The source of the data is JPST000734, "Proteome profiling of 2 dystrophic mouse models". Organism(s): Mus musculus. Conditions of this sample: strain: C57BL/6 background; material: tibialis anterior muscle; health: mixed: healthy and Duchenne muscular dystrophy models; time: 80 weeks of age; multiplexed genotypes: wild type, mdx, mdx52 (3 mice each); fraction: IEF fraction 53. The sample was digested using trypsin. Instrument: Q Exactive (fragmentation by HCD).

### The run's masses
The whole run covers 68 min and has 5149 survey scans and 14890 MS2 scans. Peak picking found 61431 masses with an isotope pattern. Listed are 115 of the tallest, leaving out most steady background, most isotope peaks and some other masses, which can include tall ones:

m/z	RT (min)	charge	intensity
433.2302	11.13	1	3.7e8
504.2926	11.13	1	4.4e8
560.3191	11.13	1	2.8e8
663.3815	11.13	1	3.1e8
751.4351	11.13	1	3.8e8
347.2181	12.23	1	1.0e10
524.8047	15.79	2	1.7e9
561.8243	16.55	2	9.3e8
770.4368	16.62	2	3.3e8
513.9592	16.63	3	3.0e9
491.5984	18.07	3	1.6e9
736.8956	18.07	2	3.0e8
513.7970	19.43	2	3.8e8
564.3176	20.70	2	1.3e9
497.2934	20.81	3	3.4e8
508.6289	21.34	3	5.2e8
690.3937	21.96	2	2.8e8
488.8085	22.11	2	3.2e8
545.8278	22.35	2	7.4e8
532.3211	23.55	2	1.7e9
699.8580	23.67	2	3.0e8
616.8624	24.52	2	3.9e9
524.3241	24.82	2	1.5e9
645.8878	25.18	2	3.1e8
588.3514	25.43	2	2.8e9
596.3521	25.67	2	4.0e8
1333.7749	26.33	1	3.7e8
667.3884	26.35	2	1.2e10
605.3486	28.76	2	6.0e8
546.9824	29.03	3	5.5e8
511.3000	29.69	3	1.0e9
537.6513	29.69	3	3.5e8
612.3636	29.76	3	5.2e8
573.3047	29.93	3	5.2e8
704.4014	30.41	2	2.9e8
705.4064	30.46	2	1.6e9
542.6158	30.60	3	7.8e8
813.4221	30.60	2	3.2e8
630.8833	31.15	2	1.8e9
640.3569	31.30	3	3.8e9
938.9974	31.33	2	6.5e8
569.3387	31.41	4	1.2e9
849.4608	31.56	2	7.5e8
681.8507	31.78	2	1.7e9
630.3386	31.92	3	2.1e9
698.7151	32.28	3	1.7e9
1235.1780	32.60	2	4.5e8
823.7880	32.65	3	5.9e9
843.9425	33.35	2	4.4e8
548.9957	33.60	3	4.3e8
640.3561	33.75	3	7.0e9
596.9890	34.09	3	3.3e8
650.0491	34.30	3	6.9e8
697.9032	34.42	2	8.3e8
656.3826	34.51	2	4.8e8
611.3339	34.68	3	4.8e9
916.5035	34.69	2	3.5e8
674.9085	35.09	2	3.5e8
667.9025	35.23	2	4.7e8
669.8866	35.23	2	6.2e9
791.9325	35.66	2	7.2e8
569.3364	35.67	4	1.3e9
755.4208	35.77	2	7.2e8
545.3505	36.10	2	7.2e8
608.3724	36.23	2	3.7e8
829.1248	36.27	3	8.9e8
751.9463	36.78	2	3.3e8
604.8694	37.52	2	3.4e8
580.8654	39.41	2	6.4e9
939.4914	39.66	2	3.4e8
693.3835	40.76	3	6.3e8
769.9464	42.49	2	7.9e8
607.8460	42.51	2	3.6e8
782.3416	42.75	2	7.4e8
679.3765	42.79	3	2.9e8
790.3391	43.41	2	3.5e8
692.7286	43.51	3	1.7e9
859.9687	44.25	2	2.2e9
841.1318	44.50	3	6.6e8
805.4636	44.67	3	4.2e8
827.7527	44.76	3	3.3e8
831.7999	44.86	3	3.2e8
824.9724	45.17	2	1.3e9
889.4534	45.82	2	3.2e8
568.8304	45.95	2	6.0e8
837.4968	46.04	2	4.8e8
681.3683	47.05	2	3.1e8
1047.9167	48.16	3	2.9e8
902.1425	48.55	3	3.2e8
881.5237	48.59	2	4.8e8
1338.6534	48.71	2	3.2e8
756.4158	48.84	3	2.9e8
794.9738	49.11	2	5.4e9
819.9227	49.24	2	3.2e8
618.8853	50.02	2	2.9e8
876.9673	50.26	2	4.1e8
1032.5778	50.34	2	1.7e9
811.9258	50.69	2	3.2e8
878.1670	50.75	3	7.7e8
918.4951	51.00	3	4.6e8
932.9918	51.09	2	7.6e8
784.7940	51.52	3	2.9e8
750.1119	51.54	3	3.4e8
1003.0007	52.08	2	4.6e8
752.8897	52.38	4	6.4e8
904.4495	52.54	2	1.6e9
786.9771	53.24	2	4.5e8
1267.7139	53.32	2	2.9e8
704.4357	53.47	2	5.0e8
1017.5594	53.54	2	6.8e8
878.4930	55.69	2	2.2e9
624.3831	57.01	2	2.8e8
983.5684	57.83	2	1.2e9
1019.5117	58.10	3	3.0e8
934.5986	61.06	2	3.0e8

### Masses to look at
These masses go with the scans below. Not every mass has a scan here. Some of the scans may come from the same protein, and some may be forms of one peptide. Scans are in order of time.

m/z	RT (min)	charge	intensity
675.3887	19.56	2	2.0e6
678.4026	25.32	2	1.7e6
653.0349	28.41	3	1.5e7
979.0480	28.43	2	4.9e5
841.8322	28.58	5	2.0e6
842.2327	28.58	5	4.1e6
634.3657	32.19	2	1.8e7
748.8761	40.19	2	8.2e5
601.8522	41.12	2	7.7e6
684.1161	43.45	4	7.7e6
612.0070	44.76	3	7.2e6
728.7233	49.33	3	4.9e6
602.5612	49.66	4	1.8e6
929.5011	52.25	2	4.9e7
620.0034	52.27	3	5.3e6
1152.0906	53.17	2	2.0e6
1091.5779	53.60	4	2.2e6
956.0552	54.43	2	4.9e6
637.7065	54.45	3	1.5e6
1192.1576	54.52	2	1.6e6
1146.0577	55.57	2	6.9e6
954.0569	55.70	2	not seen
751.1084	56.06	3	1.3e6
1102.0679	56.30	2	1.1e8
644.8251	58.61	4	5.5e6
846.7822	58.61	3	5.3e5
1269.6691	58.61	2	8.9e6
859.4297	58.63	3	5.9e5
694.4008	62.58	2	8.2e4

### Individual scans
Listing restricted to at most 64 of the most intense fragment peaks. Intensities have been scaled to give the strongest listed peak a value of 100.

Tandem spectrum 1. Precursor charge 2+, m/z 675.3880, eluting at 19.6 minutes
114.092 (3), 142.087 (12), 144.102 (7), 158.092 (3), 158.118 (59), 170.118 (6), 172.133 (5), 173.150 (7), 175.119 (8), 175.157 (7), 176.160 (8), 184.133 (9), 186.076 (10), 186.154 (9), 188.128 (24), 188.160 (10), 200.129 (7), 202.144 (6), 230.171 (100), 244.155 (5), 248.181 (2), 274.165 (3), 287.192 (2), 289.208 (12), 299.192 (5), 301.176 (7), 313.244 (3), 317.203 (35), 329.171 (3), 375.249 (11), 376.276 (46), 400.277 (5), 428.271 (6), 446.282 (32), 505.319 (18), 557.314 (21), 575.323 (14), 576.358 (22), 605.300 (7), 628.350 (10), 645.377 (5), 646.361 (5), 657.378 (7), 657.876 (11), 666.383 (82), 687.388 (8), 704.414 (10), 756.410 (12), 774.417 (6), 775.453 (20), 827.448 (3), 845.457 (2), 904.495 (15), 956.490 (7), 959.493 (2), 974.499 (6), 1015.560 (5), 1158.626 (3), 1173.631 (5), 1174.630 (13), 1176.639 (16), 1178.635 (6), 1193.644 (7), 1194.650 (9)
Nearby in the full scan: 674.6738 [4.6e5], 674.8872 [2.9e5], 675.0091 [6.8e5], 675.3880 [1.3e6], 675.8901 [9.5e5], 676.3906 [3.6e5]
Best hit: [+229.1629]-STK[+100.0160]QAEK[+229.1629] (confidence 85%) / another sequence or form (confidence 15%)
Protein: ATP-binding cassette sub-family F member 1 (Abcf1, Q6P542)
Peak annotations:
m/z 230.171: cleaved tag
m/z 666.383: parent-H2O++
m/z 376.276: y1
m/z 317.203: b1
m/z 576.358: y3
m/z 505.319: y2
m/z 756.410: b4-H2O
m/z 289.208: a1
m/z 704.414: y4
m/z 628.350: b3-H2O
m/z 687.388: y4-NH3
m/z 956.490: b6-H2O
m/z 974.499: b6
m/z 774.417: b4
m/z 1015.560: y6-H2O
m/z 646.361: b3
m/z 827.448: b5-H2O
m/z 845.457: b5

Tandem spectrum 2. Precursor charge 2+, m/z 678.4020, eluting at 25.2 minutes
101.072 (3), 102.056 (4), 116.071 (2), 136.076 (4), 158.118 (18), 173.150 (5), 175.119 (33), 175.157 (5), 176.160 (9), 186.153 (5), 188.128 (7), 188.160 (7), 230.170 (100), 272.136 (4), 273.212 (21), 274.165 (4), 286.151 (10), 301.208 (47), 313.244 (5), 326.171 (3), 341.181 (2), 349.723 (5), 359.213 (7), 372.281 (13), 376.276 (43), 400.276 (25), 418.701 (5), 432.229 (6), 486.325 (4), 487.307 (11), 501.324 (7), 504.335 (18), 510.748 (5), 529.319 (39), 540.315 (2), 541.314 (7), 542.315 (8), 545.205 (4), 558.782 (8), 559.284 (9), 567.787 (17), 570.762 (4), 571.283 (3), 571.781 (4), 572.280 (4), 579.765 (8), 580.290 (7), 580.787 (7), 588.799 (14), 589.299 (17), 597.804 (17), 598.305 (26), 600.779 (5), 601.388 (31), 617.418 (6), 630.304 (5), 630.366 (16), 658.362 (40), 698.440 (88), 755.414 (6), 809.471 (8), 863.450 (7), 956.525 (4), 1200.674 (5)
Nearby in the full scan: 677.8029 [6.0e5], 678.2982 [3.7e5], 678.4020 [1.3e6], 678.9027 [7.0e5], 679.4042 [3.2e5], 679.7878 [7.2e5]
Best hit: [+229.1629]-AVEEPPQK[+229.1629] (confidence 99%)
Protein: 17S U2 SnRNP complex component HTATSF1 (Htatsf1, Q8BGC0)
Peak annotations:
m/z 230.170: cleaved tag
m/z 698.440: y4
m/z 301.208: b1
m/z 376.276: y1
m/z 658.362: b4
m/z 529.319: b3
m/z 601.388: y3
m/z 400.276: b2
m/z 273.212: a1
m/z 504.335: y2
m/z 630.366: a4
m/z 372.281: a2
m/z 487.307: y2-NH3
m/z 809.471: y5-H2O
m/z 501.324: a3
m/z 755.414: b5
m/z 349.723: y4++
m/z 102.056: imm(E)
m/z 486.325: y2-H2O
m/z 956.525: y6
m/z 101.072: imm(Q)

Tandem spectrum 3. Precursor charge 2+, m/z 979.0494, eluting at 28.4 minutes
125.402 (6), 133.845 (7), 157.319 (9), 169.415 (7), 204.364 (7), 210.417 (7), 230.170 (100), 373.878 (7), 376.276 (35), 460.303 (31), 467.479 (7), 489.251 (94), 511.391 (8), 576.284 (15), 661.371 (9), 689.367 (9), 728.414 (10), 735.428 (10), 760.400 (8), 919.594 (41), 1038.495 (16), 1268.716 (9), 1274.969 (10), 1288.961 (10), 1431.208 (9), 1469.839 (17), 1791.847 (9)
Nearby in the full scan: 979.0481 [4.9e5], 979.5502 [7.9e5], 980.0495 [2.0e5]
Best hit: [+229.1629]-GSDSIAYDK[+229.1629]GEK[+229.1629] (confidence 99%)
Protein: Alpha-adducin (Add1, Q9QYC0)
Peak annotations:
m/z 230.170: cleaved tag
m/z 489.251: b3
m/z 919.594: y4
m/z 376.276: y1
m/z 1038.495: b8
m/z 576.284: b4
m/z 661.371: a5
m/z 689.367: b5
m/z 1268.716: y7
m/z 760.400: b6

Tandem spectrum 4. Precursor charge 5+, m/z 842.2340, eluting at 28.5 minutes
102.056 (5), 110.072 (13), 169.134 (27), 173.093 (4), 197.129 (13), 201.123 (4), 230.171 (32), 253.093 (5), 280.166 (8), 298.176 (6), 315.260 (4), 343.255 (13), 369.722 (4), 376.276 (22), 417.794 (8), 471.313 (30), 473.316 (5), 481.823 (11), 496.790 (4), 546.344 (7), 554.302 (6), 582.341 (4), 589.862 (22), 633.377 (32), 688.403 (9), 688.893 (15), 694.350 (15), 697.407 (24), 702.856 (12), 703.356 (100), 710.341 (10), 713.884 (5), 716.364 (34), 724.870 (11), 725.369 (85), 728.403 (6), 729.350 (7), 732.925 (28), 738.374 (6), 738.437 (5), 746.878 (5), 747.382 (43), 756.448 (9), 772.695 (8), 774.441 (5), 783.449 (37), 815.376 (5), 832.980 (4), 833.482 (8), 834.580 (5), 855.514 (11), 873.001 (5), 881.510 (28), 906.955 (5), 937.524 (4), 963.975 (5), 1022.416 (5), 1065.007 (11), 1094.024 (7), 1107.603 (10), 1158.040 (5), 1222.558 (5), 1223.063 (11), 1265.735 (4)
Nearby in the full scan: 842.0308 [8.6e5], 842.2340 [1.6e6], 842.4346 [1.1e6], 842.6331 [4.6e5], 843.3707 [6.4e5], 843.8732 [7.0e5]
Best hit: [+229.1629]-LQPSTVHDYRQEEGGSDGEEPVTAQSSEQTK[+229.1629]K[+229.1629] isolated at M+2 (confidence 99%)
Protein: Dystonin (Dst, Q91ZU6)
Peak annotations:
m/z 783.449: y10++
m/z 230.171: cleaved tag
m/z 633.377: y7++
m/z 471.313: b2
m/z 881.510: y12++
m/z 732.925: y9++
m/z 169.134: internal PV-CO
m/z 697.407: y8++
m/z 376.276: y1
m/z 589.862: y6++
m/z 688.893: y8-NH3++
m/z 343.255: b1
m/z 197.129: internal PV
m/z 110.072: imm(H)
m/z 1065.007: b17++
m/z 855.514: b6
m/z 1223.063: b20++ isotope
m/z 481.823: y4++
m/z 1107.603: b8
m/z 710.341: b17+++
m/z 688.403: y8-H2O++
m/z 756.448: b5
m/z 280.166: internal PVT-H2O
m/z 417.794: y3++
m/z 833.482: y11++ isotope
m/z 546.344: y5++
m/z 729.350: b18+++
m/z 554.302: b8++
m/z 298.176: internal PVT
m/z 873.001: y12-NH3++
m/z 906.955: b13++
m/z 815.376: b20+++
m/z 774.441: y10-H2O++
m/z 1222.558: b20++
m/z 713.884: b10++
m/z 102.056: imm(E)
m/z 963.975: b15++
m/z 738.437: b5-H2O
m/z 834.580: y3
m/z 253.093: internal HD
m/z 1158.040: b19++
m/z 496.790: b7++
m/z 832.980: y11++
m/z 201.123: internal TV
m/z 1265.735: y7
m/z 315.260: a1
m/z 937.524: y13-NH3++
m/z 173.093: internal TA

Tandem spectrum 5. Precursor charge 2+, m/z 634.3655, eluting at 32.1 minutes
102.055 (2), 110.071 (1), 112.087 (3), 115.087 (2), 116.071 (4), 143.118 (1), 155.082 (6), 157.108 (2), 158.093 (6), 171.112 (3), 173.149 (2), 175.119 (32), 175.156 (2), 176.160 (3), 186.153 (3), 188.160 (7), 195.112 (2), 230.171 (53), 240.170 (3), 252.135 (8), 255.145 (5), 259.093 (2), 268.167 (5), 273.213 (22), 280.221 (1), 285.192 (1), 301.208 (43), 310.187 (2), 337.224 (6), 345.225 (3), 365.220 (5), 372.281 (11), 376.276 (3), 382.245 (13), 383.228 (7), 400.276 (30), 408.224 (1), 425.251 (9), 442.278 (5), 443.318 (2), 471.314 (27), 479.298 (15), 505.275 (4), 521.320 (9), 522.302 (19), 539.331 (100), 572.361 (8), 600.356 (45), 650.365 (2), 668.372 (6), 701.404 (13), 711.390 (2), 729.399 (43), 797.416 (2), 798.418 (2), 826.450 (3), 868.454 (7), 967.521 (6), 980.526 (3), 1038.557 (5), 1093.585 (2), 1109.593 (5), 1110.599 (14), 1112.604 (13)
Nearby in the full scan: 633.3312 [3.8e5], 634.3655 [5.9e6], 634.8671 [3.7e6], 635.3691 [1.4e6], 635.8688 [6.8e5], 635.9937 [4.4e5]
Best hit: [+229.1629]-AVAEEPPGLR (confidence 99%)
Protein: ATP-binding cassette sub-family F member 1 (Abcf1, Q6P542)
Peak annotations:
m/z 539.331: y5
m/z 230.171: cleaved tag
m/z 600.356: b4
m/z 729.399: b5
m/z 301.208: b1
m/z 175.119: y1
m/z 400.276: b2
m/z 471.314: b3
m/z 273.213: a1
m/z 522.302: y5-NH3
m/z 701.404: a5
m/z 372.281: a2
m/z 425.251: y4-NH3
m/z 572.361: a4
m/z 252.135: internal PPG
m/z 868.454: y8
m/z 668.372: y6
m/z 967.521: y9
m/z 155.082: internal PG
m/z 158.093: y1-NH3
m/z 365.220: internal PPGL
m/z 268.167: internal PGL
m/z 442.278: y4
m/z 980.526: b8
m/z 345.225: y3
m/z 826.450: b6
m/z 171.112: internal VA
m/z 112.087: imm(R-NH3)
m/z 102.055: imm(E)
m/z 195.112: internal PP
m/z 650.365: y6-H2O
m/z 711.390: b5-H2O
m/z 157.108: y1-H2O
m/z 443.318: a3
m/z 797.416: y7
m/z 259.093: internal EE
m/z 143.118: internal VA-CO

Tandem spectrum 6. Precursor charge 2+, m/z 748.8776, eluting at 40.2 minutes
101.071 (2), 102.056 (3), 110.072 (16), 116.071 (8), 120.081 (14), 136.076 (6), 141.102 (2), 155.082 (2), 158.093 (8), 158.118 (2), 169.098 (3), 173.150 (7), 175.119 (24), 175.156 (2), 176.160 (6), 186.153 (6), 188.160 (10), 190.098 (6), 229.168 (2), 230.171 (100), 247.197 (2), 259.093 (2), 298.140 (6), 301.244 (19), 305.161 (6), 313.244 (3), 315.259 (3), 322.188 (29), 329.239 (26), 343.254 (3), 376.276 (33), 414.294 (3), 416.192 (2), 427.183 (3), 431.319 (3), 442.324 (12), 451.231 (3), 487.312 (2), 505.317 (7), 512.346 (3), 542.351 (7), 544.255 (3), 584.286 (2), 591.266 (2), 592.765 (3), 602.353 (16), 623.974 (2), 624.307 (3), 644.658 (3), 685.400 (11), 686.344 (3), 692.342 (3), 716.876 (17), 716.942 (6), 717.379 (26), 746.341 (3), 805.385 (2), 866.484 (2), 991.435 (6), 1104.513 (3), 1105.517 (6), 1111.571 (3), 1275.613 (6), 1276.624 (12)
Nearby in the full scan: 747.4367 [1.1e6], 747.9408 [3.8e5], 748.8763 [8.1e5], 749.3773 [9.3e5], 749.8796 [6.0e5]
Best hit: [+229.1629]-VLC[+57.0215]M[+15.9949]PAEEFR (confidence 99%)
Protein: N-lysine methyltransferase SETD6 (Setd6, Q9CWY3)
Peak annotations:
m/z 230.171: cleaved tag
m/z 322.188: y2
m/z 329.239: b1
m/z 717.379: parent-CH4SO++ isotope
m/z 175.119: y1
m/z 301.244: a1
m/z 716.876: parent-CH4SO++
m/z 602.353: b3
m/z 120.081: imm(F)
m/z 442.324: b2
m/z 158.093: y1-NH3
m/z 305.161: y2-NH3
m/z 298.140: internal PAE
m/z 991.435: y8-CH4SO
m/z 451.231: y3
m/z 1111.571: b8-CH4SO
m/z 1104.513: y9-CH4SO
m/z 102.056: imm(E)
m/z 427.183: internal PAEE

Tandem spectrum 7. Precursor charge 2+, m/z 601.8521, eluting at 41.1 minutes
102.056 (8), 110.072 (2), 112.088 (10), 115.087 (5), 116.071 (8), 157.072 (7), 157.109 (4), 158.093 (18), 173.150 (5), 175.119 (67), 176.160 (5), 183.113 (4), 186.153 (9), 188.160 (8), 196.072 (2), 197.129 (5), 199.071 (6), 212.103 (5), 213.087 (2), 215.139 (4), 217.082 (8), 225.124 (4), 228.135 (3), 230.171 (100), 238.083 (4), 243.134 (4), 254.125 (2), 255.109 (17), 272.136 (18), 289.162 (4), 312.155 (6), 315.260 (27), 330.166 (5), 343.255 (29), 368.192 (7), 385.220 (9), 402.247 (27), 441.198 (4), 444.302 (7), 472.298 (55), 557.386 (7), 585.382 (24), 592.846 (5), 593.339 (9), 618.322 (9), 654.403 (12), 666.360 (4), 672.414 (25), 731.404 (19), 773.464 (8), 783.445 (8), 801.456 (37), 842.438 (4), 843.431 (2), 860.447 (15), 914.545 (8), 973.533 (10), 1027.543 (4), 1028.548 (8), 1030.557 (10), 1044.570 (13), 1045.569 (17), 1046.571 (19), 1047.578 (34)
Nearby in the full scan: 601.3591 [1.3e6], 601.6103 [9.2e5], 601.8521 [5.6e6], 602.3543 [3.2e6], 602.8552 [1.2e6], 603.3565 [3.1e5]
Best hit: [+229.1629]-IEISELNR (confidence 99%)
Protein: Keratin, type II cytoskeletal 1 (KRT1, P04264, Homo sapiens) (or a close relative), a common contaminant
Peak annotations:
m/z 230.171: cleaved tag
m/z 175.119: y1
m/z 472.298: b2
m/z 801.456: b5
m/z 343.255: b1
m/z 402.247: y3
m/z 315.260: a1
m/z 672.414: b4
m/z 585.382: b3
m/z 731.404: y6
m/z 272.136: y2-NH3
m/z 158.093: y1-NH3
m/z 860.447: y7
m/z 654.403: b4-H2O
m/z 112.088: imm(R-NH3)
m/z 593.339: parent-NH3++
m/z 618.322: y5
m/z 385.220: y3-NH3
m/z 773.464: a5
m/z 783.445: b5-H2O
m/z 914.545: b6
m/z 102.056: imm(E)
m/z 217.082: internal SE
m/z 444.302: a2
m/z 557.386: a3
m/z 199.071: internal SE-H2O
m/z 312.155: internal EIS-H2O
m/z 592.846: parent-H2O++
m/z 330.166: internal EIS
m/z 289.162: y2
m/z 225.124: internal EI-H2O
m/z 243.134: internal EI
m/z 157.109: y1-H2O
m/z 215.139: internal EI-CO
m/z 842.438: y7-H2O
m/z 228.135: internal LN

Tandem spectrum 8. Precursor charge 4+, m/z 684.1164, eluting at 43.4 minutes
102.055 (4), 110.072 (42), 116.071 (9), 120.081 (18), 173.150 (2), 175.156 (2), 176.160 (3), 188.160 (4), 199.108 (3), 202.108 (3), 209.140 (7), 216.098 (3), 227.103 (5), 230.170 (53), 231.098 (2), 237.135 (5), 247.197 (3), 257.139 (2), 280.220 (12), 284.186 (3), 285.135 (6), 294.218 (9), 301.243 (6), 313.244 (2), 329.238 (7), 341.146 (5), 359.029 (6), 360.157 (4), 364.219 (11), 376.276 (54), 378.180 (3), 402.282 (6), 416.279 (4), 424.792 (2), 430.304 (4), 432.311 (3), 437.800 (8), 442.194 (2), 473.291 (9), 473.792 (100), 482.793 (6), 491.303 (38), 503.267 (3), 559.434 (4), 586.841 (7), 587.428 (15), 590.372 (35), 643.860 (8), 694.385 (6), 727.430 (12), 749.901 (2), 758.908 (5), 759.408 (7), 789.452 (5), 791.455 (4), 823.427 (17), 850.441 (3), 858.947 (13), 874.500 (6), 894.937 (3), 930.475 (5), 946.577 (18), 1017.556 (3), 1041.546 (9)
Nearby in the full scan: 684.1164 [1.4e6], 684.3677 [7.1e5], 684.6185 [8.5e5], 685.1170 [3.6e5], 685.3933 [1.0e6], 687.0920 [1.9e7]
Best hit: [+229.1629]-K[+229.1629]PFDPENTEEAE[+14.0157]FHVDK[+229.1629] (confidence 90%)
Protein: Alpha-1-antitrypsin 1-2 (Serpina1b, P22599)
Peak annotations:
m/z 473.792: b4++
m/z 376.276: y1
m/z 230.170: cleaved tag
m/z 110.072: imm(H)
m/z 491.303: y2
m/z 590.372: y3
m/z 120.081: imm(F)
m/z 946.577: b4
m/z 823.427: b10++
m/z 587.428: b1
m/z 858.947: b11++
m/z 727.430: y4
m/z 364.219: y4++
m/z 473.291: y2-H2O
m/z 294.218: b1++
m/z 643.860: b7++
m/z 209.140: internal HV-CO
m/z 586.841: b6++
m/z 759.408: b9++ isotope
m/z 874.500: y5
m/z 694.385: b8++
m/z 285.135: internal FH
m/z 341.146: internal PEN
m/z 758.908: b9++
m/z 930.475: b12++
m/z 227.103: internal PE
m/z 237.135: internal HV
m/z 416.279: b3++
m/z 559.434: a1
m/z 102.055: imm(E)
m/z 360.157: internal PFD
m/z 199.108: internal PE-CO
m/z 1017.556: y6
m/z 850.441: b11-NH3++
m/z 216.098: internal NT
m/z 749.901: b9-H2O++
m/z 257.139: internal FH-CO
m/z 442.194: internal PENT
m/z 231.098: internal TE

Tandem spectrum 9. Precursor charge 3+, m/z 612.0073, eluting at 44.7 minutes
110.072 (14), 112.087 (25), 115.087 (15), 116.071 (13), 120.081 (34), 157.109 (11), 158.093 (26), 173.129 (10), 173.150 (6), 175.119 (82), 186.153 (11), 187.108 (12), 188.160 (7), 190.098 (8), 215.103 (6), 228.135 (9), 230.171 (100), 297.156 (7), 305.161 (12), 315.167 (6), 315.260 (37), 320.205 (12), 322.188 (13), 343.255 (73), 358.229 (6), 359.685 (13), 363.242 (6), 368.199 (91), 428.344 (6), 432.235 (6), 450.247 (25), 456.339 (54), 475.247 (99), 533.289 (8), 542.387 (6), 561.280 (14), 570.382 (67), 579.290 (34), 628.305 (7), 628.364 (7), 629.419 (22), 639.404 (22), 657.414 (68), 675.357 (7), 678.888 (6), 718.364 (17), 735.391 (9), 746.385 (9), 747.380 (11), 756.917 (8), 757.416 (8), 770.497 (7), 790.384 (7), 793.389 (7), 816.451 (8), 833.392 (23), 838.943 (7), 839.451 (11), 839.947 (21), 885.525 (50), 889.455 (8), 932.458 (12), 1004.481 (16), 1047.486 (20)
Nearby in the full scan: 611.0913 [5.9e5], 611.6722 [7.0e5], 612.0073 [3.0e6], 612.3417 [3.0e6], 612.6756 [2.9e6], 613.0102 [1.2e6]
Best hit: [+229.1629]-LLNSIDVDREQFR (confidence 99%)
Protein: Myosin, heavy polypeptide 13, skeletal muscle (Myh13, B1AR69)
Peak annotations:
m/z 230.171: cleaved tag
m/z 475.247: y7++
m/z 368.199: y5++
m/z 175.119: y1
m/z 343.255: b1
m/z 657.414: b4
m/z 570.382: b3
m/z 456.339: b2
m/z 885.525: b6
m/z 315.260: a1
m/z 579.290: y4
m/z 120.081: imm(F)
m/z 158.093: y1-NH3
m/z 112.087: imm(R-NH3)
m/z 450.247: y3
m/z 833.392: y6-NH3
m/z 639.404: b4-H2O
m/z 629.419: a4
m/z 1047.486: y8-NH3
m/z 718.364: y5-NH3
m/z 561.280: y4-H2O
m/z 322.188: y2
m/z 359.685: y5-NH3++
m/z 932.458: y7-NH3
m/z 187.108: internal DV-CO
m/z 305.161: y2-NH3
m/z 157.109: y1-H2O
m/z 735.391: y5
m/z 228.135: internal LN
m/z 746.385: y12++
m/z 757.416: b11++ isotope
m/z 756.917: b11++
m/z 297.156: internal LNS-H2O
m/z 770.497: b5
m/z 628.364: b9++
m/z 315.167: internal LNS
m/z 215.103: internal DV
m/z 432.235: y3-H2O
m/z 428.344: a2
m/z 542.387: a3

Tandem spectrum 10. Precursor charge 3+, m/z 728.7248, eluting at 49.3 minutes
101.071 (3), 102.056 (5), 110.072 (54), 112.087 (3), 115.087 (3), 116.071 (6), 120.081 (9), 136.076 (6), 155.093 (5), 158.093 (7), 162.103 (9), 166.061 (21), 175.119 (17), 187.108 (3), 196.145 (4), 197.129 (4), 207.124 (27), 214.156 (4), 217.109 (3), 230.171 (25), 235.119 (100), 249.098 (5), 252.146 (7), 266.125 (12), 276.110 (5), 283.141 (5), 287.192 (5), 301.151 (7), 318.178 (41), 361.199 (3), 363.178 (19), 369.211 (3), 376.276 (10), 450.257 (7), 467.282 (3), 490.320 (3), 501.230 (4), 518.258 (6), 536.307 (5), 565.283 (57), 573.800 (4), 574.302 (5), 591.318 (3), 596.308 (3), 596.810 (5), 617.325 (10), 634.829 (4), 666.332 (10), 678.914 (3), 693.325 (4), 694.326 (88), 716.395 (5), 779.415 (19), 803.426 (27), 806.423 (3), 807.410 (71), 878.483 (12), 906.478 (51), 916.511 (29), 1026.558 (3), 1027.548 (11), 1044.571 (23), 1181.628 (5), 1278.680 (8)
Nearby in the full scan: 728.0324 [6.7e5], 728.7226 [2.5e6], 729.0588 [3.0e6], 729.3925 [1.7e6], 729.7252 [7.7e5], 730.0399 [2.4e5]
Best hit: [+229.1629]-GYDELVPHQISVVAEE[+14.0157]R (confidence 90%)
Protein: Glycogen debranching enzyme (Agl, F8VPN4)
Peak annotations:
m/z 235.119: internal PH
m/z 694.326: b4
m/z 807.410: b5
m/z 565.283: b3
m/z 110.072: imm(H)
m/z 906.478: b6
m/z 318.178: y2
m/z 916.511: y8
m/z 207.124: internal PH-CO
m/z 803.426: y7
m/z 230.171: cleaved tag
m/z 1044.571: y9
m/z 779.415: a5
m/z 363.178: internal PHQ
m/z 175.119: y1
m/z 878.483: a6
m/z 266.125: internal HQ
m/z 1027.548: y9-NH3
m/z 666.332: a4
m/z 617.325: y5
m/z 1278.680: y11
m/z 158.093: y1-NH3
m/z 450.257: b2
m/z 301.151: y2-NH3
m/z 136.076: imm(Y)
m/z 518.258: y4
m/z 287.192: b1
m/z 716.395: y6
m/z 1181.628: y10
m/z 102.056: imm(E)
m/z 197.129: internal VP
m/z 634.829: b9++
m/z 501.230: y4-NH3
m/z 101.071: imm(Q)
m/z 112.087: imm(R-NH3)
m/z 187.108: internal SV
m/z 1026.558: y9-H2O
m/z 591.318: y10++

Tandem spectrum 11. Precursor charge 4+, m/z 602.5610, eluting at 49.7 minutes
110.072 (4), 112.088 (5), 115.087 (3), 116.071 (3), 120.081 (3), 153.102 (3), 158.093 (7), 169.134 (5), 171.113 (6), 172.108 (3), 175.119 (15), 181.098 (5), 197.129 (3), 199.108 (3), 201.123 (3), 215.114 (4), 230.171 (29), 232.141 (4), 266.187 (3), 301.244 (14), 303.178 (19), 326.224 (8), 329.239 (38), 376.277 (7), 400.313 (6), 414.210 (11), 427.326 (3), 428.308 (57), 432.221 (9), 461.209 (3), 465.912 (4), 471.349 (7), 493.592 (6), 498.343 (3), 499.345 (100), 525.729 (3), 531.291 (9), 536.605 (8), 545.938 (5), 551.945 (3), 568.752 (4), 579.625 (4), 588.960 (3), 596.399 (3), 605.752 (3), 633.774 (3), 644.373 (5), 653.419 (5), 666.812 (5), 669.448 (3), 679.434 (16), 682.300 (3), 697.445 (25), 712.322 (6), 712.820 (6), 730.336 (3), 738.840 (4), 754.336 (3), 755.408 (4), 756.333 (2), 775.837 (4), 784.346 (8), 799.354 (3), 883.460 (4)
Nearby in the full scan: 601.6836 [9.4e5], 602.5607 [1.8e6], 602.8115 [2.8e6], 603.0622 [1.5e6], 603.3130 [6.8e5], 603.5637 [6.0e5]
Best hit: [+229.1629]-VVAPTISSPVC[+57.0215]QEQLVEAGR plus a calcium ion in place of two protons (+37.947 Da), site not determined (confidence 90%)
Protein: Talin-1 (Tln1, P26039)
Peak annotations:
m/z 499.345: b3
m/z 428.308: b2
m/z 329.239: b1
m/z 230.171: cleaved tag
m/z 697.445: b5
m/z 303.178: y3
m/z 679.434: b5-H2O
m/z 175.119: y1
m/z 301.244: a1
m/z 414.210: y4-H2O
m/z 432.221: y4
m/z 531.291: y5
m/z 158.093: y1-NH3
m/z 471.349: a3
m/z 712.820: y12++ isotope
m/z 712.322: y12++
m/z 400.313: a2
m/z 171.113: internal VA
m/z 112.088: imm(R-NH3)
m/z 181.098: internal PT-H2O
m/z 644.373: y6
m/z 169.134: internal PV-CO
m/z 755.408: y7-NH3
m/z 232.141: y2
m/z 215.114: y2-NH3
m/z 461.209: y8-H2O++
m/z 669.448: a5
m/z 799.354: y14++
m/z 596.399: b4
m/z 199.108: internal PT
m/z 605.752: y10-NH3++
m/z 201.123: internal IS
m/z 197.129: internal PV
m/z 525.729: y9-NH3++

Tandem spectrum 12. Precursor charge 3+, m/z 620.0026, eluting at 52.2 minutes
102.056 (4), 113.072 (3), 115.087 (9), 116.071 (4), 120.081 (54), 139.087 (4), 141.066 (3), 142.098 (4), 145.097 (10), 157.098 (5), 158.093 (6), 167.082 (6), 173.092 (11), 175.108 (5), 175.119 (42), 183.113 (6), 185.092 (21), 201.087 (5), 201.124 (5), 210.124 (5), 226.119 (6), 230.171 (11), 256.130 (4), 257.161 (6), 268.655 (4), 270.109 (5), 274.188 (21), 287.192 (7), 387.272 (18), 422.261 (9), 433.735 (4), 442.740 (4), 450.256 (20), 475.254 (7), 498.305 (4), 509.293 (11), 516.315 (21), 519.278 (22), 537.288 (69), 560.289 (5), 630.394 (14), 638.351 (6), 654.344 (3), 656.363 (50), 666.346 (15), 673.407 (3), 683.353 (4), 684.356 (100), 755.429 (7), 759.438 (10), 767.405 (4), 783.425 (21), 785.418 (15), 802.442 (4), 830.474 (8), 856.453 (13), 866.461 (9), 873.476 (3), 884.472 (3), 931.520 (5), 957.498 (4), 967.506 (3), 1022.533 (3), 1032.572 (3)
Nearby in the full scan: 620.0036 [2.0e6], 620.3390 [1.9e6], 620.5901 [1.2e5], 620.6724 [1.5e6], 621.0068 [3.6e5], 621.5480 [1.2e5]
Best hit: [+229.1629]-GYSFVTTAER[+0.9840]EIVR (confidence 90%)
Protein: Actin, alpha skeletal muscle (Acta1, P68134) (or a close relative)
Peak annotations:
m/z 684.356: b4
m/z 537.288: b3
m/z 120.081: imm(F)
m/z 656.363: a4
m/z 175.119: y1
m/z 519.278: b3-H2O
m/z 516.315: y4
m/z 274.188: y2
m/z 783.425: b5
m/z 450.256: b2
m/z 387.272: y3
m/z 666.346: b4-H2O
m/z 785.418: y6-NH3
m/z 856.453: y7-NH3
m/z 173.092: internal TA
m/z 509.293: a3
m/z 230.171: cleaved tag
m/z 145.097: internal TA-CO
m/z 422.261: a2
m/z 866.461: b6-H2O
m/z 287.192: b1
m/z 755.429: a5
m/z 183.113: internal VT-H2O
m/z 257.161: y2-NH3
m/z 158.093: y1-NH3
m/z 201.087: internal AE
m/z 201.124: internal VT
m/z 498.305: y4-H2O
m/z 957.498: y8-NH3
m/z 802.442: y6
m/z 102.056: imm(E)
m/z 884.472: b6
m/z 673.407: y5
m/z 873.476: y7
m/z 967.506: b7-H2O

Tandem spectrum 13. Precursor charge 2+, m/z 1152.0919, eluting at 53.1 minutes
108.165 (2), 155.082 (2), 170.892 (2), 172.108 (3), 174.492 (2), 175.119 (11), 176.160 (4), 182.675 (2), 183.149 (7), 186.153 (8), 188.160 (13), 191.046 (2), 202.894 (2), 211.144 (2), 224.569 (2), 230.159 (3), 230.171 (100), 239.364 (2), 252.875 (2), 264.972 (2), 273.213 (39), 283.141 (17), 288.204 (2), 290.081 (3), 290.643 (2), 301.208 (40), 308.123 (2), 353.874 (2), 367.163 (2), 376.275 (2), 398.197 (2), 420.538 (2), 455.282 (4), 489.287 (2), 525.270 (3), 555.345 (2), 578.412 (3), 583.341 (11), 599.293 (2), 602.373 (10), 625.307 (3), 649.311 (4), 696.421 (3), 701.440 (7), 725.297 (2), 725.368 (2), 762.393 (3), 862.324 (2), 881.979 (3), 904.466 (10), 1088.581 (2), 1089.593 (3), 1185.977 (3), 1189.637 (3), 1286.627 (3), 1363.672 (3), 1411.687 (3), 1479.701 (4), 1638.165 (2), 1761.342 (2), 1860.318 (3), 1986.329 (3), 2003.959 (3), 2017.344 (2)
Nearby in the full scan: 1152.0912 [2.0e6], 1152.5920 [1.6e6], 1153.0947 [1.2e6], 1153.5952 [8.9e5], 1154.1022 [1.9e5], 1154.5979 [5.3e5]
Best hit: [+229.1629]-APGQLEC[+57.0215]ETAIAALNSC[+57.0215]LR (confidence 99%)
Protein: Talin-1 (Tln1, P26039)
Peak annotations:
m/z 230.171: cleaved tag
m/z 301.208: b1
m/z 273.213: a1
m/z 283.141: internal PGQ
m/z 583.341: b4
m/z 175.119: y1
m/z 904.466: y8
m/z 455.282: b3
m/z 649.311: y5
m/z 525.270: internal PGQLE
m/z 1286.627: b10
m/z 762.393: y6
m/z 696.421: b5
m/z 1089.593: y10 isotope
m/z 1189.637: y11
m/z 288.204: y2
m/z 555.345: a4
m/z 1088.581: y10

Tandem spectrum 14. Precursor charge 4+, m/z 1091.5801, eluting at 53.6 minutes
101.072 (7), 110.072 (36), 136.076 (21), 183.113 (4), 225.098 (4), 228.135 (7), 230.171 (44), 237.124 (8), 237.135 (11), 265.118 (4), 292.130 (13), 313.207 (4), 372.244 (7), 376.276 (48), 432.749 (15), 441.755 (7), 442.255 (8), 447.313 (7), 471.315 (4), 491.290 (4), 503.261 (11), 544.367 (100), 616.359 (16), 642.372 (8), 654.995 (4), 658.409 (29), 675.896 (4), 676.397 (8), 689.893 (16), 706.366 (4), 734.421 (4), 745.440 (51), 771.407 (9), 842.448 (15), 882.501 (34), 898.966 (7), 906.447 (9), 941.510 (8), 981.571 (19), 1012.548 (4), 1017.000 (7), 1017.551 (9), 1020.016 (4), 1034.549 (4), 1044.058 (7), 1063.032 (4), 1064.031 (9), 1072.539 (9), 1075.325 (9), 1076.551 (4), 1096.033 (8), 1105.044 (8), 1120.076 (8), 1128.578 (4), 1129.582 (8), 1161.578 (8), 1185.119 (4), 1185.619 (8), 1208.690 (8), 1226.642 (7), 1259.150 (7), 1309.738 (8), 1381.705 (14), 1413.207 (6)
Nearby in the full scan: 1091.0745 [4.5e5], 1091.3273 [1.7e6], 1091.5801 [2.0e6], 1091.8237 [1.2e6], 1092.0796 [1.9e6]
Best hit: [+229.1629]-M[+15.9949]TVEEAVAEGVIDRDTASSILTYQVQTGGIVHSNPAK[+229.1629] isolated at M+2 (confidence 90%)
Protein: Dystonin (Dst, Q91ZU6)
Peak annotations:
m/z 544.367: y3
m/z 745.440: y5
m/z 376.276: y1
m/z 230.171: cleaved tag
m/z 110.072: imm(H)
m/z 882.501: y6
m/z 658.409: y4
m/z 136.076: imm(Y)
m/z 981.571: y7
m/z 842.448: b6-CH4SO
m/z 432.749: y6-H2O++
m/z 292.130: internal YQ
m/z 237.135: internal VH
m/z 771.407: b5-CH4SO
m/z 906.447: b6
m/z 941.510: b7-CH4SO
m/z 442.255: y6++ isotope
m/z 1208.690: y10
m/z 1309.738: y11
m/z 237.124: internal TY-CO
m/z 228.135: internal QV
m/z 441.755: y6++
m/z 447.313: y2
m/z 1017.000: b17++
m/z 101.072: imm(Q)
m/z 1413.207: b24++
m/z 265.118: internal TY
m/z 225.098: internal HS
m/z 1076.551: b8
m/z 1012.548: b8-CH4SO
m/z 706.366: b4
m/z 491.290: y7++

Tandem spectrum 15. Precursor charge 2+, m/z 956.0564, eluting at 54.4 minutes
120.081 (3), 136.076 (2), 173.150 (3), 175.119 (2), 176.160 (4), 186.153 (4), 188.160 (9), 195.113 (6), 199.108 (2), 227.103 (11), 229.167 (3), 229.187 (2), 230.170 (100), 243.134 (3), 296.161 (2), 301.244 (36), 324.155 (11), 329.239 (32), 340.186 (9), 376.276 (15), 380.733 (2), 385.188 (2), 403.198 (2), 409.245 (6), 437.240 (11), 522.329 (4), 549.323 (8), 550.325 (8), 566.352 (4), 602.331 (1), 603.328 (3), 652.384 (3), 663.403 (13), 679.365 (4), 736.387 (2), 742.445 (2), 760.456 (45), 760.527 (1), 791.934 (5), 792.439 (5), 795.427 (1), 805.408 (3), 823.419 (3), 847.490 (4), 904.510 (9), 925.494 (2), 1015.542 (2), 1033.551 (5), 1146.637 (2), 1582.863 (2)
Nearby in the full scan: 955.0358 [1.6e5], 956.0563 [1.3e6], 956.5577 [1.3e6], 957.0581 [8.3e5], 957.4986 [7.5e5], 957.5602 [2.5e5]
Best hit: [+229.1629]-VPPELLEGSPPW[+3.9949]K[+229.1629] (confidence 90%)
Protein: Microtubule-associated protein (Map4, A0A0G2JFH2)
Peak annotations:
m/z 230.170: cleaved tag
m/z 760.456: y4
m/z 301.244: a1
m/z 329.239: b1
m/z 376.276: y1
m/z 663.403: y3
m/z 437.240: internal PPEL
m/z 227.103: internal PE
m/z 324.155: internal PPE
m/z 904.510: y6
m/z 340.186: internal PEL
m/z 550.325: internal PPELL
m/z 549.323: y2-NH3
m/z 195.113: internal PP
m/z 792.439: y12++ isotope
m/z 791.934: y12++
m/z 1033.551: y7
m/z 847.490: y5
m/z 566.352: y2
m/z 679.365: internal PPELLE
m/z 243.134: internal EL
m/z 652.384: b4
m/z 385.188: internal PPW[+3.9949]
m/z 199.108: internal PE-CO
m/z 1582.863: y12
m/z 742.445: y4-H2O
m/z 1146.637: y8
m/z 1015.542: y7-H2O

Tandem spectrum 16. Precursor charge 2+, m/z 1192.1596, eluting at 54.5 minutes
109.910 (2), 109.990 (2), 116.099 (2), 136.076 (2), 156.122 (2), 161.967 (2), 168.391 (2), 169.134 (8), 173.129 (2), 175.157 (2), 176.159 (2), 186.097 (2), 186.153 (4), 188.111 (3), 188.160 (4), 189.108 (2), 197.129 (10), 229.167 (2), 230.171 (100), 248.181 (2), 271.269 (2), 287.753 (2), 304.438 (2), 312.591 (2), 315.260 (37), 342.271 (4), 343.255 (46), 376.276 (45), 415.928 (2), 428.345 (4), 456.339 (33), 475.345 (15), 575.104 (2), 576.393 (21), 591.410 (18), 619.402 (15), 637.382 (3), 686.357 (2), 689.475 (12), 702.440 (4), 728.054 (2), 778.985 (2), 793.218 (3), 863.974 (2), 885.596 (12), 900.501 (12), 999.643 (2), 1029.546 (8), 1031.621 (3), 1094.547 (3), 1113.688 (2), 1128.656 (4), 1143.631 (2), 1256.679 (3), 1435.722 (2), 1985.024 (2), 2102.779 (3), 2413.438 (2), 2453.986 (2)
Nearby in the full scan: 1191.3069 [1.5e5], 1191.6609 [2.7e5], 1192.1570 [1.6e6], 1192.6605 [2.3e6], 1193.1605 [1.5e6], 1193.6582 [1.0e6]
Best hit: [+229.1629]-ILYM[+15.9949]M[+15.9949]DEINNPVLTVK[+229.1629] (confidence 99%)
Protein: Cytochrome c oxidase subunit 2 (Mtco2, P00405)
Peak annotations:
m/z 230.171: cleaved tag
m/z 343.255: b1
m/z 376.276: y1
m/z 315.260: a1
m/z 456.339: b2
m/z 576.393: y3
m/z 591.410: a3
m/z 475.345: y2
m/z 619.402: b3
m/z 689.475: y4
m/z 885.596: y6
m/z 197.129: internal PV
m/z 169.134: internal PV-CO
m/z 428.345: a2
m/z 702.440: b4-CH4SO
m/z 999.643: y7
m/z 136.076: imm(Y)
m/z 1113.688: y8

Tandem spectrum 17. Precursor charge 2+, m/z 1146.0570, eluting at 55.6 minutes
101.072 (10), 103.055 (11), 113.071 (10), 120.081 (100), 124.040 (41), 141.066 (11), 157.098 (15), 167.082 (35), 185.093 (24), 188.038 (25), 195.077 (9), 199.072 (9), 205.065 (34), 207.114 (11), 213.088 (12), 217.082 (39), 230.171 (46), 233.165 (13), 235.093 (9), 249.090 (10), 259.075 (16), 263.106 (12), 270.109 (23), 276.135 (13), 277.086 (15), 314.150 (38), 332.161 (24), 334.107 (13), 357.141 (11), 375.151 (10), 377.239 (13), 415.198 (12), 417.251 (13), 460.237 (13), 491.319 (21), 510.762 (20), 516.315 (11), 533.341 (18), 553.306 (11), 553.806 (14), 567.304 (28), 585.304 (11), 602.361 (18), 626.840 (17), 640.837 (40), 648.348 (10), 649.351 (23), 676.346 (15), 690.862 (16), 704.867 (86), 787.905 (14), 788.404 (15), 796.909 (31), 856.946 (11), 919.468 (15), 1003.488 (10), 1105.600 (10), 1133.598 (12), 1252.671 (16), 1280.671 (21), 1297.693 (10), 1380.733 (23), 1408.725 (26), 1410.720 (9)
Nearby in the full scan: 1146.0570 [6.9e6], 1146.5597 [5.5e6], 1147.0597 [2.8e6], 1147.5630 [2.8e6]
Best hit: [+229.1629]-FRC[+57.0215]PETLFQPSFIGM[+15.9949]ES (confidence 99%)
Protein: Actin, alpha skeletal muscle (Acta1, P68134) (or a close relative)
Peak annotations:
m/z 120.081: imm(F)
m/z 704.867: b9++
m/z 230.171: cleaved tag
m/z 640.837: b8++
m/z 217.082: y2-H2O
m/z 314.150: internal PSF-H2O
m/z 796.909: b11++
m/z 1408.725: b9
m/z 332.161: internal PSF
m/z 1380.733: a9
m/z 1280.671: b8
m/z 533.341: b2
m/z 1252.671: a8
m/z 788.404: b11-H2O++ isotope
m/z 919.468: b5
m/z 676.346: b3-NH3
m/z 787.905: b11-H2O++
m/z 334.107: internal GM[+15.9949]E
m/z 377.239: b1
m/z 1133.598: b7
m/z 516.315: b2-NH3
m/z 1003.488: b6-NH3
m/z 375.151: y4-CH4SO
m/z 101.072: imm(Q)
m/z 1105.600: a7
m/z 235.093: y2

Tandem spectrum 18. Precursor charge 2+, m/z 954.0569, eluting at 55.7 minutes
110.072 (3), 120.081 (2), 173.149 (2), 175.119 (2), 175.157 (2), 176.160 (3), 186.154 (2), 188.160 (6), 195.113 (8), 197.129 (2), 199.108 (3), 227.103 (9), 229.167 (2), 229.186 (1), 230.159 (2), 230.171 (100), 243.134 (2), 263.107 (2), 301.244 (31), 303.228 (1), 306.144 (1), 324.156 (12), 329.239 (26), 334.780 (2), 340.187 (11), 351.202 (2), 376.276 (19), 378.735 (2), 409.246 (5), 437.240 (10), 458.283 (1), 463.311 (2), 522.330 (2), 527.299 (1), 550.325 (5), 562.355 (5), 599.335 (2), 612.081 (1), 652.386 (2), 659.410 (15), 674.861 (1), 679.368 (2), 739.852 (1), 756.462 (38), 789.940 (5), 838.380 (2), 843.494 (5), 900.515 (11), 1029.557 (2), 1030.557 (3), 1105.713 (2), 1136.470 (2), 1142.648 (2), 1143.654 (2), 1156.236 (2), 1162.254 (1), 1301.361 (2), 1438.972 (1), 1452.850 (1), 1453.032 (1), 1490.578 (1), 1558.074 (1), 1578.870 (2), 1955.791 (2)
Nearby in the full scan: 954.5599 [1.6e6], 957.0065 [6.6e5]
Relative to scan 15, the neutral mass is about 4.00 Da lighter. Recurring here: that scan's b1, b4 and y1. Moved by the same mass: that scan's y2 to 562.355, y3 to 659.410, y4 to 756.462, y5 to 843.494, y6 to 900.515.
Best hit: [+229.1629]-VPPELLEGSPPWK[+229.1629] (confidence 99%)
Protein: Microtubule-associated protein (Map4, A0A0G2JFH2)
Peak annotations:
m/z 230.171: cleaved tag
m/z 756.462: y4
m/z 301.244: a1
m/z 329.239: b1
m/z 376.276: y1
m/z 659.410: y3
m/z 324.156: internal PPE
m/z 900.515: y6
m/z 340.187: internal PEL
m/z 437.240: internal PPEL
m/z 227.103: internal PE
m/z 195.113: internal PP
m/z 789.940: y12++
m/z 550.325: internal PPELL
m/z 562.355: y2
m/z 843.494: y5
m/z 199.108: internal PE-CO
m/z 652.386: b4
m/z 243.134: internal EL
m/z 1029.557: y7
m/z 1578.870: y12
m/z 679.368: internal PPELLE
m/z 1143.654: y8 isotope
m/z 1142.648: y8
m/z 306.144: internal PPE-H2O

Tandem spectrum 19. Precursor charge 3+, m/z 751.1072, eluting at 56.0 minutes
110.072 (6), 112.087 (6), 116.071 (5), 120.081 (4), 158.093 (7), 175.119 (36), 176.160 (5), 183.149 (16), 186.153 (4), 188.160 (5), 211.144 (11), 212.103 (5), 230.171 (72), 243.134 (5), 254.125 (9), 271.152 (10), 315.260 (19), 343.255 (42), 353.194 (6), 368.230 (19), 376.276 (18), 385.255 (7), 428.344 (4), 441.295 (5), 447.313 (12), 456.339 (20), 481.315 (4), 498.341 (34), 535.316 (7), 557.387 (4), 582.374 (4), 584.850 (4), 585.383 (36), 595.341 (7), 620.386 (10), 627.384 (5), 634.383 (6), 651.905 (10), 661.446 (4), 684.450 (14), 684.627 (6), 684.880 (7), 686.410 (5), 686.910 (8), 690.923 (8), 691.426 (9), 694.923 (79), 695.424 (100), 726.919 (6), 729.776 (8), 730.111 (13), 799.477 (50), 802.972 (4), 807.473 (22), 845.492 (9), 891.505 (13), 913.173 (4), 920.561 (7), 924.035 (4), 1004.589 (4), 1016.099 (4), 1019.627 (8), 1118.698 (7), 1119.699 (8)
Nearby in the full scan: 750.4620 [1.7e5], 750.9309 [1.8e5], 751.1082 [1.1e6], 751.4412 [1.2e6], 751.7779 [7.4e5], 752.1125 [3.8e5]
Best hit: [+229.1629]-LLEVDNRVVLPM[+15.9949]ELPIR (confidence 99%)
Protein: Cytochrome c oxidase subunit 2 (Mtco2, P00405)
Peak annotations:
m/z 695.424: y12-CH4SO++ isotope
m/z 694.923: y12-CH4SO++
m/z 230.171: cleaved tag
m/z 799.477: b5
m/z 343.255: b1
m/z 585.383: b3
m/z 175.119: y1
m/z 498.341: y4
m/z 807.473: y7-CH4SO
m/z 456.339: b2
m/z 315.260: a1
m/z 368.230: y3-NH3
m/z 684.450: b4
m/z 730.111: parent-CH4SO+++ isotope
m/z 691.426: b10++ isotope
m/z 1019.627: y9-CH4SO
m/z 729.776: parent-CH4SO+++
m/z 690.923: b10++
m/z 1119.699: y10-CH4SO isotope
m/z 1118.698: y10-CH4SO
m/z 535.316: b7++
m/z 158.093: y1-NH3
m/z 385.255: y3
m/z 920.561: y8-CH4SO
m/z 634.383: b9++
m/z 112.087: imm(R-NH3)
m/z 726.919: y12++
m/z 627.384: y5
m/z 557.387: a3
m/z 584.850: b8++
m/z 428.344: a2
m/z 481.315: y4-NH3

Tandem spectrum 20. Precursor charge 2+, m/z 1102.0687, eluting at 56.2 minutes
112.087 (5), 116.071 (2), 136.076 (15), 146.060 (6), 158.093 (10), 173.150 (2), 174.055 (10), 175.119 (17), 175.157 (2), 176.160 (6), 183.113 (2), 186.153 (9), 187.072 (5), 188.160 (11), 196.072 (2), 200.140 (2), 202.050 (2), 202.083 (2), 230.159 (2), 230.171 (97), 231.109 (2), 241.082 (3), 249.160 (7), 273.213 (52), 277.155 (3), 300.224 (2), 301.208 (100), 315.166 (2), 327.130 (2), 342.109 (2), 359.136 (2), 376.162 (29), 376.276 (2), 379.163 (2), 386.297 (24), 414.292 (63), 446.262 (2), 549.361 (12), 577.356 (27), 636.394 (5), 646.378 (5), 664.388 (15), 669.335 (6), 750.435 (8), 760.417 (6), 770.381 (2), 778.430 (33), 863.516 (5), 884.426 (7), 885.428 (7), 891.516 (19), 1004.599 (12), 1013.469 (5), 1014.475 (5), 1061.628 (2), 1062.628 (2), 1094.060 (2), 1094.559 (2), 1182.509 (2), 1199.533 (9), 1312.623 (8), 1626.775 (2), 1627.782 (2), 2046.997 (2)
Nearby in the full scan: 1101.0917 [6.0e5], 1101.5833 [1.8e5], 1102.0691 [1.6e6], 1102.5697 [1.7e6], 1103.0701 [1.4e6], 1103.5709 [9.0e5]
Best hit: [+229.1629]-ALYSNILGEENTYLW[+31.9898]R (confidence 90%)
Protein: Solute carrier family 25 member 3 (Slc25a3, Q8VEM8)
Peak annotations:
m/z 301.208: b1
m/z 230.171: cleaved tag
m/z 414.292: b2
m/z 273.213: a1
m/z 778.430: b5
m/z 376.162: y2-NH3
m/z 577.356: b3
m/z 386.297: a2
m/z 891.516: b6
m/z 175.119: y1
m/z 664.388: b4
m/z 136.076: imm(Y)
m/z 1004.599: b7
m/z 549.361: a3
m/z 158.093: y1-NH3
m/z 1199.533: y9
m/z 1312.623: y10
m/z 750.435: a5
m/z 249.160: internal LY-CO
m/z 885.428: y6 isotope
m/z 884.426: y6
m/z 669.335: y4
m/z 760.417: b5-H2O
m/z 863.516: a6
m/z 112.087: imm(R-NH3)
m/z 1014.475: y7 isotope
m/z 636.394: a4
m/z 1013.469: y7
m/z 187.072: internal GE
m/z 646.378: b4-H2O
m/z 277.155: internal LY
m/z 1627.782: y13 isotope
m/z 1182.509: y9-NH3
m/z 770.381: y5
m/z 379.163: internal NTY
m/z 202.083: internal SN
m/z 1626.775: y13
m/z 315.166: internal SNI
m/z 1061.628: b8

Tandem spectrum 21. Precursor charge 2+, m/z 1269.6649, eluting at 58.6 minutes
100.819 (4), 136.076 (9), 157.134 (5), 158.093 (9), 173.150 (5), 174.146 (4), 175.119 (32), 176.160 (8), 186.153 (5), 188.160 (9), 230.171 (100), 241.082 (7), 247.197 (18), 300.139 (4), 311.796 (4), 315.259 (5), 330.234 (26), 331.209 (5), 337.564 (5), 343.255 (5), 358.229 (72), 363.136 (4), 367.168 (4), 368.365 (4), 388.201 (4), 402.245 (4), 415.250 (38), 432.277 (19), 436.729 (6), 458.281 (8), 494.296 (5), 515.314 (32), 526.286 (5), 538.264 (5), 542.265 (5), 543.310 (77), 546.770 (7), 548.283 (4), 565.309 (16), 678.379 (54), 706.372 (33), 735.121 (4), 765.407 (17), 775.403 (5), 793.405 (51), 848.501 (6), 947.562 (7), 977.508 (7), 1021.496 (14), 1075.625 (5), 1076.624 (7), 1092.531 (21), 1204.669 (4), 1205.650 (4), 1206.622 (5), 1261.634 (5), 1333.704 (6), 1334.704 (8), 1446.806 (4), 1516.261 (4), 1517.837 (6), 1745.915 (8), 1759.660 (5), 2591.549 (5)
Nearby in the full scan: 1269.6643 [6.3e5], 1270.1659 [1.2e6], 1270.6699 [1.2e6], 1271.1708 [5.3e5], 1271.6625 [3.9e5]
Best hit: [+229.1629]-QGQYSPMAIEEQVAVIYAGVR (confidence 99%)
Protein: ATP synthase F(1) complex subunit alpha, mitochondrial (Atp5f1a, Q03265)
Peak annotations:
m/z 230.171: cleaved tag
m/z 543.310: b3
m/z 358.229: b1
m/z 678.379: a4
m/z 793.405: b5
m/z 415.250: b2
m/z 706.372: b4
m/z 175.119: y1
m/z 515.314: a3
m/z 330.234: a1
m/z 1092.531: b8
m/z 765.407: a5
m/z 565.309: y5
m/z 1021.496: b7
m/z 158.093: y1-NH3
m/z 136.076: imm(Y)
m/z 1334.704: y12 isotope
m/z 1745.915: y16
m/z 947.562: y9
m/z 1517.837: y14
m/z 1333.704: y12
m/z 848.501: y8
m/z 775.403: b5-H2O
m/z 1075.625: y10
m/z 526.286: b3-NH3
m/z 331.209: y3
m/z 542.265: internal PMAIE
m/z 548.283: y5-NH3
m/z 1446.806: y13
m/z 300.139: internal PMA
m/z 402.245: y4
m/z 1204.669: y11

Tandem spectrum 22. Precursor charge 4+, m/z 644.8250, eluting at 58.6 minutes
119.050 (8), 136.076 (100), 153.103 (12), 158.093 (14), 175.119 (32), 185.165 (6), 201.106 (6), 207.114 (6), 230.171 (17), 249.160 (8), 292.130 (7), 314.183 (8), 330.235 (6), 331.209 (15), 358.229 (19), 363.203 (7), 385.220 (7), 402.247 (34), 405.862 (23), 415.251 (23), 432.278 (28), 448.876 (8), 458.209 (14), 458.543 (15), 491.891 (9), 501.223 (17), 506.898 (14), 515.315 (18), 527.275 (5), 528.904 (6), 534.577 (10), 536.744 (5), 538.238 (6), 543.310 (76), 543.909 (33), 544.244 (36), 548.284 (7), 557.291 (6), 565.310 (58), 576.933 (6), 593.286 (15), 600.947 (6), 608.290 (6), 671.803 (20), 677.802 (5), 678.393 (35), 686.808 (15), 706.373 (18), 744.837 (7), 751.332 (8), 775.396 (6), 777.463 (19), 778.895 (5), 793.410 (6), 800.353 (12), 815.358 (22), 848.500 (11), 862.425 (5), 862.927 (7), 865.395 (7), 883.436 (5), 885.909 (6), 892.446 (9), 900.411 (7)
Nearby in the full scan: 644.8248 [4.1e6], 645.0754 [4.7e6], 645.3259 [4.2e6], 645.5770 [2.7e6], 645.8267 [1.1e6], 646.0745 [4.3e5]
Relative to scan 21, this peptide measures about 37.96 Da heavier. Shared peaks include scan 21's b3, b4, b5, y1, y3, y4, y5 and y8.
Best hit: [+229.1629]-QGQYSPMAIEEQVAVIYAGVR with a calcium ion in place of two protons (+37.947 Da); the site is not settled (confidence 90%)
Protein: ATP synthase F(1) complex subunit alpha, mitochondrial (Atp5f1a, Q03265)
Peak annotations:
m/z 136.076: imm(Y)
m/z 543.310: b3
m/z 565.310: y5
m/z 678.393: y6
m/z 402.247: y4
m/z 175.119: y1
m/z 415.251: b2
m/z 777.463: y7
m/z 358.229: b1
m/z 706.373: b4
m/z 515.315: a3
m/z 230.171: cleaved tag
m/z 331.209: y3
m/z 158.093: y1-NH3
m/z 848.500: y8
m/z 892.446: y16++
m/z 314.183: y3-NH3
m/z 385.220: y4-NH3
m/z 548.284: y5-NH3
m/z 292.130: internal QY
m/z 793.410: b5
m/z 775.396: b5-H2O
m/z 330.235: a1
m/z 883.436: y16-H2O++

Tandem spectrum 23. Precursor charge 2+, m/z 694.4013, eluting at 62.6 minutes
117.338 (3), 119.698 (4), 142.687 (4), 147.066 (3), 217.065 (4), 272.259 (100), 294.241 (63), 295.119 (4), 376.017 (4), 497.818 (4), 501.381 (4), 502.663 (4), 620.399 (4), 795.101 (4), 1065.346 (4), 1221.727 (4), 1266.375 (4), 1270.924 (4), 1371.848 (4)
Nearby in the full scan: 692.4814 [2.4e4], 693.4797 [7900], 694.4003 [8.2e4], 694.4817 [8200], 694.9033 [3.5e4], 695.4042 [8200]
Best hit: unidentified

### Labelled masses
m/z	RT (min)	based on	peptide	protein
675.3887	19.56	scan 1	[+229.1629]-STK[+100.0160]QAEK[+229.1629]	Abcf1
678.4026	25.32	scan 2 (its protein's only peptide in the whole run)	[+229.1629]-AVEEPPQK[+229.1629]	Htatsf1 (rests on one peptide)
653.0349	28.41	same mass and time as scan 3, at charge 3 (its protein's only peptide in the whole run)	[+229.1629]-GSDSIAYDK[+229.1629]GEK[+229.1629]	Add1 (rests on one peptide)
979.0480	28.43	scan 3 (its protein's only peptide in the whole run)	[+229.1629]-GSDSIAYDK[+229.1629]GEK[+229.1629]	Add1 (rests on one peptide)
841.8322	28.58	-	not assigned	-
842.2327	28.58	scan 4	[+229.1629]-LQPSTVHDYRQEEGGSDGEEPVTAQSSEQTK[+229.1629]K[+229.1629] isolated at M+2	Dst
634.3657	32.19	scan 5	[+229.1629]-AVAEEPPGLR	Abcf1
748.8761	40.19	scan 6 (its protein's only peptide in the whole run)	[+229.1629]-VLC[+57.0215]M[+15.9949]PAEEFR	Setd6 (rests on one peptide)
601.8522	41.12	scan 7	[+229.1629]-IEISELNR	KRT1 of Homo sapiens (or a close relative), a contaminant
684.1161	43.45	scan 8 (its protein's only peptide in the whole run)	[+229.1629]-K[+229.1629]PFDPENTEEAE[+14.0157]FHVDK[+229.1629]	Serpina1b (rests on one peptide)
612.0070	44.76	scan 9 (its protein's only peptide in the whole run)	[+229.1629]-LLNSIDVDREQFR	Myh13 (rests on one peptide)
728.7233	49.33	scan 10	[+229.1629]-GYDELVPHQISVVAEE[+14.0157]R	Agl
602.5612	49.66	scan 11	[+229.1629]-VVAPTISSPVC[+57.0215]QEQLVEAGR with a calcium ion in place of two protons (+37.947 Da); the site is not settled	Tln1
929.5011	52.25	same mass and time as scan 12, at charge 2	[+229.1629]-GYSFVTTAER[+0.9840]EIVR	Acta1 (or a close relative)
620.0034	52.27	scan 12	[+229.1629]-GYSFVTTAER[+0.9840]EIVR	Acta1 (or a close relative)
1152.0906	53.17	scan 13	[+229.1629]-APGQLEC[+57.0215]ETAIAALNSC[+57.0215]LR	Tln1
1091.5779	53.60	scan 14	[+229.1629]-M[+15.9949]TVEEAVAEGVIDRDTASSILTYQVQTGGIVHSNPAK[+229.1629] isolated at M+2	Dst
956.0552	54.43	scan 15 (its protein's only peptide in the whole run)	[+229.1629]-VPPELLEGSPPW[+3.9949]K[+229.1629]	Map4 (rests on one peptide)
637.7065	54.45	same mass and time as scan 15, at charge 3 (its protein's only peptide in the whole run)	[+229.1629]-VPPELLEGSPPW[+3.9949]K[+229.1629]	Map4 (rests on one peptide)
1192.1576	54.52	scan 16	[+229.1629]-ILYM[+15.9949]M[+15.9949]DEINNPVLTVK[+229.1629]	Mtco2
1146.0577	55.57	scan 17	[+229.1629]-FRC[+57.0215]PETLFQPSFIGM[+15.9949]ES	Acta1 (or a close relative)
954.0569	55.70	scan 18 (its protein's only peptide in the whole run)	[+229.1629]-VPPELLEGSPPWK[+229.1629]	Map4 (rests on one peptide)
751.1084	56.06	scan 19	[+229.1629]-LLEVDNRVVLPM[+15.9949]ELPIR	Mtco2
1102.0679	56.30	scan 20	[+229.1629]-ALYSNILGEENTYLW[+31.9898]R	Slc25a3
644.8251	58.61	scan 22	[+229.1629]-QGQYSPMAIEEQVAVIYAGVR and a calcium ion in place of two protons (+37.947 Da), position not fixed by the fragments	Atp5f1a
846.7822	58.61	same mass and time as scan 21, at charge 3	[+229.1629]-QGQYSPMAIEEQVAVIYAGVR	Atp5f1a
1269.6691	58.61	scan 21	[+229.1629]-QGQYSPMAIEEQVAVIYAGVR	Atp5f1a
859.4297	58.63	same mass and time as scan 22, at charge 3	[+229.1629]-QGQYSPMAIEEQVAVIYAGVR and a calcium ion in place of two protons (+37.947 Da), position not fixed by the fragments	Atp5f1a
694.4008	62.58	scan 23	not assigned	-

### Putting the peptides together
- Scans 1 and 5: 2 peptides of ATP-binding cassette sub-family F member 1 (Abcf1, Q6P542). These scans cover residues 163-172 and 559-565 of its 837 residues.
- Scans 4 and 14: 2 peptides of Dystonin (Dst, Q91ZU6). These scans cover residues 1792-1828 and 1955-1986 of its 7393 residues.
- Scans 11 and 13: 2 peptides of Talin-1 (Tln1, P26039). These scans cover residues 722-741 and 1655-1673 of its 2541 residues.
- Scans 12 and 17: 2 peptides of Actin, alpha skeletal muscle (Acta1, P68134). These scans cover residues 199-212 and 257-273 of its 377 residues. Each could also come from a close relative.
- Scans 16 and 19: 2 peptides of Cytochrome c oxidase subunit 2 (Mtco2, P00405). These scans cover residues 83-98 and 135-151 of its 227 residues.